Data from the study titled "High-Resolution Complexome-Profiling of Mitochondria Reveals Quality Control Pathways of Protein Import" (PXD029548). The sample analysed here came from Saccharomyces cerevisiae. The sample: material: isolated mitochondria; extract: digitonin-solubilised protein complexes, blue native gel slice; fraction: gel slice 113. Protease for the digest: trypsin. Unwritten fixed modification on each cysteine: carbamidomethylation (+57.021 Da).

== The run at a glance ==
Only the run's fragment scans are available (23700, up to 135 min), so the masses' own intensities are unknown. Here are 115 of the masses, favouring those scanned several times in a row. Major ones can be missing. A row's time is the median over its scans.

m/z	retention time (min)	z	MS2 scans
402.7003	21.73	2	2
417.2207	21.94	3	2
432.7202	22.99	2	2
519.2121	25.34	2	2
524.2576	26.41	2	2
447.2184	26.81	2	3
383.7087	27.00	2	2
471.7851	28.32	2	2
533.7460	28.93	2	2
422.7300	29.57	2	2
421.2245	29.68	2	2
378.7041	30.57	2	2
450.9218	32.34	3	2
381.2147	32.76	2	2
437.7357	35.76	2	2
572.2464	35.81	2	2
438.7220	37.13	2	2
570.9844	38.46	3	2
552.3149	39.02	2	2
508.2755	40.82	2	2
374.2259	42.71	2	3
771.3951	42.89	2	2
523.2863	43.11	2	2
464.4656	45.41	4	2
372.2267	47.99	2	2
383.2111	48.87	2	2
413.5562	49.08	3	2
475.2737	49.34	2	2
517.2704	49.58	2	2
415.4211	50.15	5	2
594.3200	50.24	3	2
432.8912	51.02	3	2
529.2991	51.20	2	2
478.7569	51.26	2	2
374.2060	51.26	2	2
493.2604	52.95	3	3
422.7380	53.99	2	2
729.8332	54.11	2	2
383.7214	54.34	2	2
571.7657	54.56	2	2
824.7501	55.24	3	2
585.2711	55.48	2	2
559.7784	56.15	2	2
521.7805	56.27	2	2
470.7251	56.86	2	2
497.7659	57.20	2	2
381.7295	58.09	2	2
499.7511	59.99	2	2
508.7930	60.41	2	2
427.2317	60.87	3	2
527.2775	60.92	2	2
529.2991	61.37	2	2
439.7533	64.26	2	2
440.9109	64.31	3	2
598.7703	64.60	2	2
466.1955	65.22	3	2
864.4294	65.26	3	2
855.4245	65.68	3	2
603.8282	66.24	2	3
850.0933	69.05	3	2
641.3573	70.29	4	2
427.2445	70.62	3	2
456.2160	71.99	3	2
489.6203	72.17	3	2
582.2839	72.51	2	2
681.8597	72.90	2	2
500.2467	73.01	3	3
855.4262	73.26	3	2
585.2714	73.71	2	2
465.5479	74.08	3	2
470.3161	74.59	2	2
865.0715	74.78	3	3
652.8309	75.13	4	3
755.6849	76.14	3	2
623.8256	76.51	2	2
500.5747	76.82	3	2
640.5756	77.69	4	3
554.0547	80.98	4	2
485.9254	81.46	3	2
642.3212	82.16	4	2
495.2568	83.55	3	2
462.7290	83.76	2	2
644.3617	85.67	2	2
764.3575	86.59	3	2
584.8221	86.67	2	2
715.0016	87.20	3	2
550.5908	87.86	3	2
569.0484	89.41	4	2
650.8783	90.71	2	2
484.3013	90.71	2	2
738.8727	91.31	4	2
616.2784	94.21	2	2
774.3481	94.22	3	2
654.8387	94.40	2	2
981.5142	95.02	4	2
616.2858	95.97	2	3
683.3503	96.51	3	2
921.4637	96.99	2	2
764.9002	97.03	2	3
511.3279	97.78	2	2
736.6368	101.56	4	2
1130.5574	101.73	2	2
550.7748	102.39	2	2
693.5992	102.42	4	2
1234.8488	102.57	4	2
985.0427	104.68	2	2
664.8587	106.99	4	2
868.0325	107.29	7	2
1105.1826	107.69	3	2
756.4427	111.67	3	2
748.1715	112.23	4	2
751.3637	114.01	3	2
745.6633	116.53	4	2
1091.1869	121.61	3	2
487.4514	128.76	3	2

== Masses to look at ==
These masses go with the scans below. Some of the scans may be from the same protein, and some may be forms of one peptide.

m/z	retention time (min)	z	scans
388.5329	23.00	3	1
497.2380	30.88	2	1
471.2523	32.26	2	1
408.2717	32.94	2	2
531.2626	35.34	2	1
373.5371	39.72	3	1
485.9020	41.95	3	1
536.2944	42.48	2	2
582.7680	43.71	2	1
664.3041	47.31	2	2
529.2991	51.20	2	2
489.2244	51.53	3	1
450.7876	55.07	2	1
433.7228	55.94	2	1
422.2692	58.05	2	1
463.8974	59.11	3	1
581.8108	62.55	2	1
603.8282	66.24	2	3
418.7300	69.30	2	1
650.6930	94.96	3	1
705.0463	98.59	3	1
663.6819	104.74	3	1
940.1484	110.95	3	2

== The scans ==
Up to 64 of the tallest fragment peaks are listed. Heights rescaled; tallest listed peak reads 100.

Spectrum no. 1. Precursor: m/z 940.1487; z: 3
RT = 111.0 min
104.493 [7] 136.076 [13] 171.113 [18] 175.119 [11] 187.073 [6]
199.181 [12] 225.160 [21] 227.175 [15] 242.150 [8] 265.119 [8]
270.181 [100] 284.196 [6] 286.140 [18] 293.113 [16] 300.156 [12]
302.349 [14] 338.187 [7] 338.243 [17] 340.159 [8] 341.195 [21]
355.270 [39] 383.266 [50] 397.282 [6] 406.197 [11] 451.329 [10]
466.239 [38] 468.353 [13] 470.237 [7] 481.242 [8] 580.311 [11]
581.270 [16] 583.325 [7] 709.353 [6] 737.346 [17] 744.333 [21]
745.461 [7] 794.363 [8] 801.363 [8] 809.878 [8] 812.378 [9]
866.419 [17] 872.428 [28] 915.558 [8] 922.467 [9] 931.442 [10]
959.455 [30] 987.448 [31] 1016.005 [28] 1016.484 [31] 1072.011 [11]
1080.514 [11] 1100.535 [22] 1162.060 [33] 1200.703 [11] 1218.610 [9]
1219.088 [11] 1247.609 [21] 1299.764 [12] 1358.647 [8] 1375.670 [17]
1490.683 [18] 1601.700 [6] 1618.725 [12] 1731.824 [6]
Peak labels:
136.076 → immonium Y
171.113 → b2
175.119 → y1
187.073 → int GE
199.181 → int LI-CO
227.175 → int LI
242.150 → int LQ
265.119 → int YE-CO
270.181 → b3
293.113 → int YE
300.156 → int ELG
338.187 → y2
355.270 → a4
383.266 → b4
406.197 → int IYE
466.239 → y3
581.270 → y4
737.346 → y11-NH3++
744.333 → y5
801.363 → y12-NH3++
809.878 → y12++
866.419 → y13++
872.428 → y6
959.455 → y15++
987.448 → y7
1016.005 → y16++
1072.011 → y17-NH3++
1080.514 → y17++
1100.535 → y8
1162.060 → y18++
1200.703 → b11
1218.610 → y19++
1247.609 → y9
1358.647 → y10-NH3
1375.670 → y10
1490.683 → y11
1601.700 → y12-NH3
1618.725 → y12
1731.824 → y13
Peptide: LGVLIYELGELQDQFIDKYDQYR
Certainty: high

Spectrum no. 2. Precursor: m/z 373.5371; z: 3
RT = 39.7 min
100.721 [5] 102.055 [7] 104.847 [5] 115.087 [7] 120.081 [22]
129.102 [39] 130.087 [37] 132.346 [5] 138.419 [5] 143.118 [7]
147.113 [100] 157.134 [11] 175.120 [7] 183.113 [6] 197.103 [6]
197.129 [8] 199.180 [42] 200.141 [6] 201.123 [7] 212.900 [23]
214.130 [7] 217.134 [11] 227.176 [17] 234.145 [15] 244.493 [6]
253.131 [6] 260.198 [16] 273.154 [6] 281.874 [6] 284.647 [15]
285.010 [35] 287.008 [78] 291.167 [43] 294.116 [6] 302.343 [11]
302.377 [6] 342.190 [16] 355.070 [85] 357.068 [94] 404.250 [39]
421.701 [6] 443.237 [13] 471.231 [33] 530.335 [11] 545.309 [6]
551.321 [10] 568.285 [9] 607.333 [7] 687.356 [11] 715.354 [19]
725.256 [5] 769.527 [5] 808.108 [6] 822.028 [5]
Peak labels:
102.055 → immonium E
120.081 → immonium F
129.102 → y1-H2O
130.087 → y1-NH3
147.113 → y1
197.103 → b2-NH3
214.130 → b2
234.145 → y2
273.154 → y3-H2O
284.647 → b5++
291.167 → y3
342.190 → b3
404.250 → y4
443.237 → b8++
471.231 → b4
551.321 → y5
568.285 → b5
687.356 → a6
715.354 → b6
Peptide: GRQEPFIGSK
Certainty: high

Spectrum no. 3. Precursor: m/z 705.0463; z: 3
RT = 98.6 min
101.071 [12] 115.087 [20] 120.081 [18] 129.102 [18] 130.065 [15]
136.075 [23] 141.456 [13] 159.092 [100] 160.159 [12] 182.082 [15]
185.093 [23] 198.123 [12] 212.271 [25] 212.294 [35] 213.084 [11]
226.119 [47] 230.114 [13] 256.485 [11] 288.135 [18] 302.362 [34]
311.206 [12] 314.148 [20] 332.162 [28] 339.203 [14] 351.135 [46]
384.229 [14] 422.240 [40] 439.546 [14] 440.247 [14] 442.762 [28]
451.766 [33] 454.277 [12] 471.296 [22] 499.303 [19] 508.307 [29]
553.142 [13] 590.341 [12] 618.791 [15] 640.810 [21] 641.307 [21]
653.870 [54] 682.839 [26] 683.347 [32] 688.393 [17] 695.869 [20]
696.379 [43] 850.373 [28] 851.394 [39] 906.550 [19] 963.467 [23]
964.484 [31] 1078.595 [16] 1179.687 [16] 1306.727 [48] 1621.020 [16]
Peak labels:
101.071 → immonium Q
136.075 → immonium Y
159.092 → immonium W
182.082 → y1
339.203 → int PQL
442.762 → b8-H2O++
451.766 → b8++
454.277 → b4
499.303 → b9-H2O++
508.307 → b9++
653.870 → b11++
688.393 → b6
1306.727 → b11
Peptide: RPISPHLTIYQPQLTWY
Certainty: fairly high

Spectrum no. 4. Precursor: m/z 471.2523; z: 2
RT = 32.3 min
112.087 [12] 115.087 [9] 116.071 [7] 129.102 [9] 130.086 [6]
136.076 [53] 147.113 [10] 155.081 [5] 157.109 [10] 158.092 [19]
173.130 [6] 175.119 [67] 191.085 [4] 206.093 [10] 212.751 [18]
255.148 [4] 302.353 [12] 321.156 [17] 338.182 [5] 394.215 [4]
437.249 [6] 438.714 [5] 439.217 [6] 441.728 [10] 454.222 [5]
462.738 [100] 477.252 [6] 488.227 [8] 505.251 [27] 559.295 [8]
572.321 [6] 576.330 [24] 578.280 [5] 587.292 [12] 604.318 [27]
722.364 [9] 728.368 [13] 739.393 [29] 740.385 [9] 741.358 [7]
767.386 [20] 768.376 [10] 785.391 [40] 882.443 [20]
Peak labels:
112.087 → immonium R-NH3
136.076 → immonium Y
157.109 → y1-H2O
158.092 → y1-NH3
175.119 → y1
321.156 → y2-NH3
338.182 → y2
437.249 → y3
462.738 → parent-NH3++
477.252 → a4
488.227 → b4-NH3
505.251 → b4
587.292 → b5-NH3
604.318 → b5
728.368 → y5
767.386 → b6
768.376 → y6-NH3
785.391 → y6
Peptide: RGYQVYR
Certainty: high

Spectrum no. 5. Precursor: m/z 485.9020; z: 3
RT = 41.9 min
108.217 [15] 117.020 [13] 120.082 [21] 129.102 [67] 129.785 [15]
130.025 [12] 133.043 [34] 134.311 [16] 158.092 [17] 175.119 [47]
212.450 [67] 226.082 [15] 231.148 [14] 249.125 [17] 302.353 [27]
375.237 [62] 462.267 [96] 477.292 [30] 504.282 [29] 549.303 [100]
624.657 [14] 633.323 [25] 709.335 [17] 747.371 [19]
Peak labels:
120.082 → immonium F
133.043 → immonium C(cam)
158.092 → y1-NH3
175.119 → y1
375.237 → b3
462.267 → y4
504.282 → b4
549.303 → y5
633.323 → b5
709.335 → y6
747.371 → b6
Peptide: KVFEENCSSSLR
Certainty: high

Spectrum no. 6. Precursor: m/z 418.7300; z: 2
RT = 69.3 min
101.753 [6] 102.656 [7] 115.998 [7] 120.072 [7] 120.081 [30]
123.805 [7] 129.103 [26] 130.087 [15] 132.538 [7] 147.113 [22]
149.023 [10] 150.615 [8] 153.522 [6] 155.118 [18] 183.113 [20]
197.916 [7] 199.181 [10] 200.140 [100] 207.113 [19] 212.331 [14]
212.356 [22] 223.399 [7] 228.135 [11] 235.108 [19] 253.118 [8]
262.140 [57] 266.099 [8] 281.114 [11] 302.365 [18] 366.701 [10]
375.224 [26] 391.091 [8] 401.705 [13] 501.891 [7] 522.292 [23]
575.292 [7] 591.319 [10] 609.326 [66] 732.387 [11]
Peak labels:
120.081 → immonium F
129.103 → y1-H2O
130.087 → y1-NH3
147.113 → y1
200.140 → a2
207.113 → int SF-CO
228.135 → b2
235.108 → int SF
262.140 → y2
375.224 → y3
522.292 → y4
591.319 → y5-H2O
609.326 → y5
Peptide: NLSFLDK
Certainty: high

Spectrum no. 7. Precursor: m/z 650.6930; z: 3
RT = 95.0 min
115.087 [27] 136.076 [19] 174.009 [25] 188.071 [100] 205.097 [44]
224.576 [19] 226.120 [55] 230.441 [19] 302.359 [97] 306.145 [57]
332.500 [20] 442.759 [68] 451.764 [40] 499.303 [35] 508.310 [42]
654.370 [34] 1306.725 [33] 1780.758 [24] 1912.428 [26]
Relative to scan 3, the neutral mass is about 163.06 Da lighter. The peaks in common include scan 3's b8++, b9++ and b11.
Peak labels:
136.076 → immonium Y
205.097 → y1
226.120 → int QP
306.145 → y2
442.759 → b8-H2O++
451.764 → b8++
499.303 → b9-H2O++
508.310 → b9++
1306.725 → b11
Peptide: RPISPHLTIYQPQLTW
Certainty: fairly high

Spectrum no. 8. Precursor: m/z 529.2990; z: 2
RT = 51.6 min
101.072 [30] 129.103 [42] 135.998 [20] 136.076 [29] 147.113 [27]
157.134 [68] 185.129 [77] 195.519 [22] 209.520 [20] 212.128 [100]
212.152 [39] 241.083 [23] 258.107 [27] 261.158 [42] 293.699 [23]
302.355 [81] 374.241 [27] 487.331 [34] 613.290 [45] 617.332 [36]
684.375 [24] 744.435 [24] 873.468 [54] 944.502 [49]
Peak labels:
101.072 → immonium Q
129.103 → y1-H2O
147.113 → y1
157.134 → a2
185.129 → b2
258.107 → int EQ
261.158 → y2
374.241 → y3
487.331 → y4
744.435 → y6
873.468 → y7
944.502 → y8
Peptide: IAEEQILNK
Certainty: high

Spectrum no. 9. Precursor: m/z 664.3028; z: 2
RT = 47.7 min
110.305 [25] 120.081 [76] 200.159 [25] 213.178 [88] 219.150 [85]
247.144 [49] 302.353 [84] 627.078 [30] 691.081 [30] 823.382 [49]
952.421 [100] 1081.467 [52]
Peak labels:
120.081 → immonium F
219.150 → a2
247.144 → b2
823.382 → y7
952.421 → y8
1081.467 → y9
Peptide: VFEENCSSSLR
Certainty: fairly high

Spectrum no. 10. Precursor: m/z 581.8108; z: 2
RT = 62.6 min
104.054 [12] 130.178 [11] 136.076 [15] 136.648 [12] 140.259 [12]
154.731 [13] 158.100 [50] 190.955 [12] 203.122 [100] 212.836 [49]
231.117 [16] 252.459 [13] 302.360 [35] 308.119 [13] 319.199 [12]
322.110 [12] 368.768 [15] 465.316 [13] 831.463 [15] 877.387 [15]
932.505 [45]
Peak labels:
104.054 → immonium M
203.122 → a2
231.117 → b2
319.199 → y3
831.463 → y8
932.505 → y9
Peptide: MVTGDNILTAK
Certainty: fairly high

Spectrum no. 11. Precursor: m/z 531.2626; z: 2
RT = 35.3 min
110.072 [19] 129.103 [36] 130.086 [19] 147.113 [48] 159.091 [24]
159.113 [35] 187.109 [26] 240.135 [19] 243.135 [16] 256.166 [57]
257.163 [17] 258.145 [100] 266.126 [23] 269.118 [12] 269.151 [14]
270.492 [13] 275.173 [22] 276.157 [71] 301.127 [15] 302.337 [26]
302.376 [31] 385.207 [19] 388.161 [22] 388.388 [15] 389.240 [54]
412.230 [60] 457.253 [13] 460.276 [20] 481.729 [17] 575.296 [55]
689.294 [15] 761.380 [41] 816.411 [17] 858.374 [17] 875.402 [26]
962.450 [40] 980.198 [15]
Peak labels:
110.072 → immonium H
129.103 → y1-H2O
130.086 → y1-NH3
147.113 → y1
159.091 → immonium W
159.113 → a2
187.109 → b2
257.163 → y2-H2O
258.145 → y2-NH3
266.126 → int HQ
275.173 → y2
388.161 → int SNW
412.230 → y3
481.729 → y7++
575.296 → y4
761.380 → y5
962.450 → y7
Peptide: VSNWYHQK
Certainty: high

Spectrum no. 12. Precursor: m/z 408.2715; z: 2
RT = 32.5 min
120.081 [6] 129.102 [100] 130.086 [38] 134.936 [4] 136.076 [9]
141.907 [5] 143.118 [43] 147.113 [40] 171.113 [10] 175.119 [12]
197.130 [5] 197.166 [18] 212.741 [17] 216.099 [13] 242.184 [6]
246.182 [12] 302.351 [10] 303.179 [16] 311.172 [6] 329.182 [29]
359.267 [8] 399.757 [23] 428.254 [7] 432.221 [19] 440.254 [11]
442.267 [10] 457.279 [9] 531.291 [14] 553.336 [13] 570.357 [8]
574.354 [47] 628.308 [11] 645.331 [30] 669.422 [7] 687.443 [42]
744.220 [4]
Peak labels:
129.102 → y1-H2O
130.086 → y1-NH3
147.113 → y1
242.184 → b2
246.182 → y2
311.172 → int LSQ-H2O
329.182 → int LSQ
359.267 → y3
399.757 → parent-NH3++
440.254 → b4-NH3
442.267 → int LSQL
457.279 → b4
553.336 → b5-NH3
570.357 → b5
574.354 → y5
669.422 → b6
687.443 → y6
Peptide: KLSQLVK
Certainty: high

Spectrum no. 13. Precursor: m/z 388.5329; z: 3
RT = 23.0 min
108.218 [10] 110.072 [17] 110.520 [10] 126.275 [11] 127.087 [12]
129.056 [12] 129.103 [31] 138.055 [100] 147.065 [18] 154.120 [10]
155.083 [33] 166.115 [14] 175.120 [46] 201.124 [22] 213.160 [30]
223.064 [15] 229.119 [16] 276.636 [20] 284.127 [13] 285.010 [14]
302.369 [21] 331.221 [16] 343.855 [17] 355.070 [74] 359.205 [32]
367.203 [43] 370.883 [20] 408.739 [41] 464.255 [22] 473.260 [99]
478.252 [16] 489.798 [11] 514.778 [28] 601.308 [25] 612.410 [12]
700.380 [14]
Peak labels:
155.083 → b2-CH4SO
166.115 → y2++
175.120 → y1
284.127 → b3-CH4SO
331.221 → y2
359.205 → y6++
367.203 → parent-CH4SO+++
408.739 → y7++
464.255 → y8-H2O++
473.260 → y8++
601.308 → y5-NH3
700.380 → y6-NH3
Peptide: AM(+15.99)EVVASERR
Certainty: high

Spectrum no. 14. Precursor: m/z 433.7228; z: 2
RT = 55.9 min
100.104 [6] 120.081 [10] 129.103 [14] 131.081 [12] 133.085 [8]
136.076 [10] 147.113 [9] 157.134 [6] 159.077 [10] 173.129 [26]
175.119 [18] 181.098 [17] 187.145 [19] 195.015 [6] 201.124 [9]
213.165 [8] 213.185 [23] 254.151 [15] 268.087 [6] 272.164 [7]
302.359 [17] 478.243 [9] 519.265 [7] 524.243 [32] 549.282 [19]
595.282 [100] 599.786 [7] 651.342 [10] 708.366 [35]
Peak labels:
120.081 → immonium F
131.081 → a2
159.077 → b2
173.129 → int SI-CO
175.119 → y1
201.124 → int SI
254.151 → b3-H2O
272.164 → b3
524.243 → y4
595.282 → y5
708.366 → y6
Peptide: ASIAS(+27.99)SFR
Certainty: low
Runners-up: ASIASS(+27.99)FR (low)
These differ only in where the modification sits.

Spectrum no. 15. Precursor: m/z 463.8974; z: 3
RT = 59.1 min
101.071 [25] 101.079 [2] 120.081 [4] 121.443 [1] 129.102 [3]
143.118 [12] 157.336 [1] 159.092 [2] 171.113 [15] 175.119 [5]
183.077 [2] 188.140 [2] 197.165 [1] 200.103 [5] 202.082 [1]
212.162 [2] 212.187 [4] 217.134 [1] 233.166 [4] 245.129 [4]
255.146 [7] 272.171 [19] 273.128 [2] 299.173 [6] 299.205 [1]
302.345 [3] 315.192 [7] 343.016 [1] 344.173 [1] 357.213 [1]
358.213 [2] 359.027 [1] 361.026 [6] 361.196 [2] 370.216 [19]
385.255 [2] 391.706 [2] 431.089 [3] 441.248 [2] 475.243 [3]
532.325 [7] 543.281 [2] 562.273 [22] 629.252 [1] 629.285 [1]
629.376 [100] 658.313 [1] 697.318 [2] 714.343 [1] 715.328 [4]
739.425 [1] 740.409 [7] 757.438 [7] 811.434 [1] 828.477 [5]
Peak labels:
159.092 → immonium W
175.119 → y1
273.128 → y4-NH3++
344.173 → y2-NH3
357.213 → b3
361.196 → y2
475.243 → y3
543.281 → b5
562.273 → y4
658.313 → b6
697.318 → b7-H2O
715.328 → b7
Peptide: KLDEGDGISNWR
Certainty: fairly high

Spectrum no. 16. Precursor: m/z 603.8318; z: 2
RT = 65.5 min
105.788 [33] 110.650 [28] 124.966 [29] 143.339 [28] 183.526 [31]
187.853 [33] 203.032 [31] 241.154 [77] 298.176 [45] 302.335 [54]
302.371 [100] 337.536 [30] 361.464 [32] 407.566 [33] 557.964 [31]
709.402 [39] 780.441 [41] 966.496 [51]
Peak labels: no assignments
Peptide: unknown

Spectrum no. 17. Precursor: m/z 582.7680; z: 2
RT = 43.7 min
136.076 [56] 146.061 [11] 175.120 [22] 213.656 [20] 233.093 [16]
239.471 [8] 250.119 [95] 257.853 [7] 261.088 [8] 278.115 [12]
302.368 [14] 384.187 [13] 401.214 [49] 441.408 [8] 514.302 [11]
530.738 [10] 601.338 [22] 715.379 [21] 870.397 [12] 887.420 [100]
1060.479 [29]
Peak labels:
136.076 → immonium Y
175.120 → y1
250.119 → a2
261.088 → b2-NH3
278.115 → b2
384.187 → y3-NH3
401.214 → y3
514.302 → y4
601.338 → y5
715.379 → y6
870.397 → y8-NH3
887.420 → y8
Peptide: NYGDNSLPER
Certainty: high

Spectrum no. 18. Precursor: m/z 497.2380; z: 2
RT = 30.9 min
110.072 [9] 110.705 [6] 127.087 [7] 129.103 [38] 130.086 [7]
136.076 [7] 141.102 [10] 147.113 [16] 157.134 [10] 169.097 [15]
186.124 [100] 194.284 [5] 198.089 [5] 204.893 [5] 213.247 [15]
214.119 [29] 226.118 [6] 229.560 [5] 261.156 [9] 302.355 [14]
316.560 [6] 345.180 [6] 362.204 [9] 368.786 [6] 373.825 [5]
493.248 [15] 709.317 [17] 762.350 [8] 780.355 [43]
Peak labels:
129.103 → y1-H2O
130.086 → y1-NH3
147.113 → y1
186.124 → a2
214.119 → b2
345.180 → y3-NH3
362.204 → y3
493.248 → y4
709.317 → y6
762.350 → y7-H2O
780.355 → y7
Peptide: NVASEMNTK
Certainty: high

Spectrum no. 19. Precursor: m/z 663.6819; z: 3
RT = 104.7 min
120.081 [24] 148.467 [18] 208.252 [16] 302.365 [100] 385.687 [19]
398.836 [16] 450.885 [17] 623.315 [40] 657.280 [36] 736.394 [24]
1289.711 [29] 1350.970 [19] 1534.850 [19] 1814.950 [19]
Peak labels:
120.081 → immonium F
385.687 → b7++
623.315 → y5
657.280 → b6
736.394 → y6
Peptide: DKDSPNIAALDLLFNSQK
Certainty: low

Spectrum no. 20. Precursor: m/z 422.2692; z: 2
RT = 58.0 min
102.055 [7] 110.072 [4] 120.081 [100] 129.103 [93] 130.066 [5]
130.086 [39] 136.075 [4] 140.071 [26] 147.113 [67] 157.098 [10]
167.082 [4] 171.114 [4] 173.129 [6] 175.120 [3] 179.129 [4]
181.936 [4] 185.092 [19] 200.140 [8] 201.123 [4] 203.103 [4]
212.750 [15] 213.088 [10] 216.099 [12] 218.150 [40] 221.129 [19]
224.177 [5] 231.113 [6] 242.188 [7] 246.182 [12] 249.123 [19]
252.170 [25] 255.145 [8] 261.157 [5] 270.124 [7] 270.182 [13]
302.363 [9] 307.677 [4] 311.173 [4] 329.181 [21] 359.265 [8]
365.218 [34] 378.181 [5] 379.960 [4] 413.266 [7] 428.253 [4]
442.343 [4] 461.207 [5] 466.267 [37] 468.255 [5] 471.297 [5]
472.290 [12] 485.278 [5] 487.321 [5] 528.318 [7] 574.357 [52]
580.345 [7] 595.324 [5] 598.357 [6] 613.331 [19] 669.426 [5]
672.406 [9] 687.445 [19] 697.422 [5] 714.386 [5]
Against scan 12, this peptide measures about 28.00 Da heavier. Recurring here: that scan's y1, y2, y3, y5 and y6. Shifted by that mass: scan 12's b2 to 270.182, b4 to 485.278, b5 to 598.357, b6 to 697.422.
Peak labels:
129.103 → a1
130.086 → y1-NH3
147.113 → y1
157.098 → b1
173.129 → int LS-CO
201.123 → int LS
216.099 → int SQ
242.188 → a2
246.182 → y2
252.170 → b2-H2O
270.182 → b2
311.173 → int LSQ-H2O
329.181 → int LSQ
359.265 → y3
413.266 → parent-H2O++
428.253 → int SQLV
485.278 → b4
487.321 → y4
574.357 → y5
580.345 → b5-H2O
598.357 → b5
669.426 → y6-H2O
687.445 → y6
697.422 → b6
Peptide: (+27.99)-KLSQLVK
Certainty: fairly high

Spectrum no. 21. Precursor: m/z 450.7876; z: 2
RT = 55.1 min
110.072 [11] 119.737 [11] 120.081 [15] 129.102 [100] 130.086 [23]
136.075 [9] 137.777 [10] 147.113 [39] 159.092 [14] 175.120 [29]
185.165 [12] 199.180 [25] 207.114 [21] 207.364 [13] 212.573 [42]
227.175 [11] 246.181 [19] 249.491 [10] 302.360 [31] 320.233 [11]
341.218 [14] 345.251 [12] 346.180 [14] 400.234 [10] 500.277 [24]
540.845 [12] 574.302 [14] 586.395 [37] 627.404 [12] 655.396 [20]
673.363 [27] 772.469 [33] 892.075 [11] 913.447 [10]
Peak labels:
129.102 → y1-H2O
130.086 → y1-NH3
147.113 → y1
159.092 → immonium W
246.181 → y2
341.218 → int AGLV
345.251 → y3
586.395 → y6
655.396 → b6
772.469 → y7
Peptide: KWAGLVVK
Certainty: high

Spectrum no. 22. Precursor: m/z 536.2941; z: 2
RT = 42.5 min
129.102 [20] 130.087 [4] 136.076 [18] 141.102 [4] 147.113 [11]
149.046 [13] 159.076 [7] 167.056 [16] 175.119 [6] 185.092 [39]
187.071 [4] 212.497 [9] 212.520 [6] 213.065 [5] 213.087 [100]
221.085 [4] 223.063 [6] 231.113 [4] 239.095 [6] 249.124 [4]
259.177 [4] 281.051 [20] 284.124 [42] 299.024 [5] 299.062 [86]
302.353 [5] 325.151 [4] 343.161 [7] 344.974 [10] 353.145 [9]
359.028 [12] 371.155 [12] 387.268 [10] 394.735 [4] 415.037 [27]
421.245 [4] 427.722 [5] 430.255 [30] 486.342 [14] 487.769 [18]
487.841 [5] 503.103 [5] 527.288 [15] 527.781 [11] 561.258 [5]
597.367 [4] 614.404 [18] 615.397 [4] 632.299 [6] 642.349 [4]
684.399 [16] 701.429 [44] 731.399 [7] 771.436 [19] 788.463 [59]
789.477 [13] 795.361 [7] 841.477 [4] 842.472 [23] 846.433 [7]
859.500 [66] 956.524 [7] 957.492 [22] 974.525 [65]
Peak labels: no assignments
Peptide: unassigned

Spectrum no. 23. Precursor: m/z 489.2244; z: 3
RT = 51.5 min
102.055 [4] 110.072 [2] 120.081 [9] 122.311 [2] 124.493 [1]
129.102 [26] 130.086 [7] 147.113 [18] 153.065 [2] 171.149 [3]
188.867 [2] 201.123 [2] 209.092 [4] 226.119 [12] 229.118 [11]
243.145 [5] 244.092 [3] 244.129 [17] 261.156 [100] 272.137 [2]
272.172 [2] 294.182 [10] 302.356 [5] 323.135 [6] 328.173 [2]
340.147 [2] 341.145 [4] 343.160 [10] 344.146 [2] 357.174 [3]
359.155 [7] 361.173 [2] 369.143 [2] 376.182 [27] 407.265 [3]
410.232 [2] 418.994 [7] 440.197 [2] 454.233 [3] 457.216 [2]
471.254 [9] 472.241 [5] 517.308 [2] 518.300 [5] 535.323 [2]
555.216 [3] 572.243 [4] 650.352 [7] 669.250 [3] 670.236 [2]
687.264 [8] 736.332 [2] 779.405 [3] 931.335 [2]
Peak labels:
102.055 → immonium E
120.081 → immonium F
129.102 → y1-H2O
130.086 → y1-NH3
147.113 → y1
294.182 → y2
328.173 → b3
357.174 → int DQL
407.265 → y3
457.216 → b4
518.300 → y4-NH3
535.323 → y4
555.216 → b5-NH3
572.243 → b5
650.352 → y5
687.264 → b6
931.335 → b8
Peptide: GNREDDEDQLFK
Certainty: high

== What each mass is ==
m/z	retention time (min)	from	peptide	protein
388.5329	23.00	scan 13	AM(+15.99)EVVASERR	LSP1
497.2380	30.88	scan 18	NVASEMNTK	SDH3
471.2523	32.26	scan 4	RGYQVYR	CYT1
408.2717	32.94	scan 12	KLSQLVK	LSP1 (or a close relative)
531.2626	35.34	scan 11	VSNWYHQK	SDH3
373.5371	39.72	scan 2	GRQEPFIGSK	PMC1
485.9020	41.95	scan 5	KVFEENCSSSLR	PMC1
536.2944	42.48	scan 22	unknown	-
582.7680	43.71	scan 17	NYGDNSLPER	PMC1
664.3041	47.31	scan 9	VFEENCSSSLR	PMC1
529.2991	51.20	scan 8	IAEEQILNK	SDH3
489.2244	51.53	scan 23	GNREDDEDQLFK	PMC1
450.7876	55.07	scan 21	KWAGLVVK	PMC1
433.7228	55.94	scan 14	ASIAS(+27.99)SFR (site uncertain)	LSP1
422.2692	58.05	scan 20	(+27.99)-KLSQLVK	LSP1 (or a close relative)
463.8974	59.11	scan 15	KLDEGDGISNWR	PMC1
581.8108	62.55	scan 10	MVTGDNILTAK	PMC1
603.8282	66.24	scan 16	unknown	-
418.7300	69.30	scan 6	NLSFLDK	PMC1
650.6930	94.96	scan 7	RPISPHLTIYQPQLTW	SDH3
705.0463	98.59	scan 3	RPISPHLTIYQPQLTWY	SDH3
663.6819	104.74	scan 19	DKDSPNIAALDLLFNSQK (uncertain)	PMC1, if the peptide is right
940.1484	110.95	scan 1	LGVLIYELGELQDQFIDKYDQYR	LSP1

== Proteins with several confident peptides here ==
- Scans 1, 12, 13, 14 and 20: 4 peptides of Sphingolipid long chain base-responsive protein LSP1 (LSP1, Q12230). These scans cover residues 36-43, 57-63, 71-80 and 104-126 of its 341 residues. 1 of the peptides could also come from a close relative.
- Scans 2, 5, 6, 9, 10, 15, 17, 21 and 23: 9 peptides of Calcium-transporting ATPase 2 (PMC1, P38929). These scans cover residues 90-99, 485-496, 531-537, 548-559, 564-573, 620-627, 760-770 and 1037-1048 of its 1173 residues. Scan 19 may belong here too.
- Scans 3, 7, 8, 11 and 18: 5 peptides of Succinate dehydrogenase [ubiquinone] cytochrome b subunit, mitochondrial (SDH3, P33421). These scans cover residues 51-59, 62-70, 75-91 and 129-136 of its 198 residues.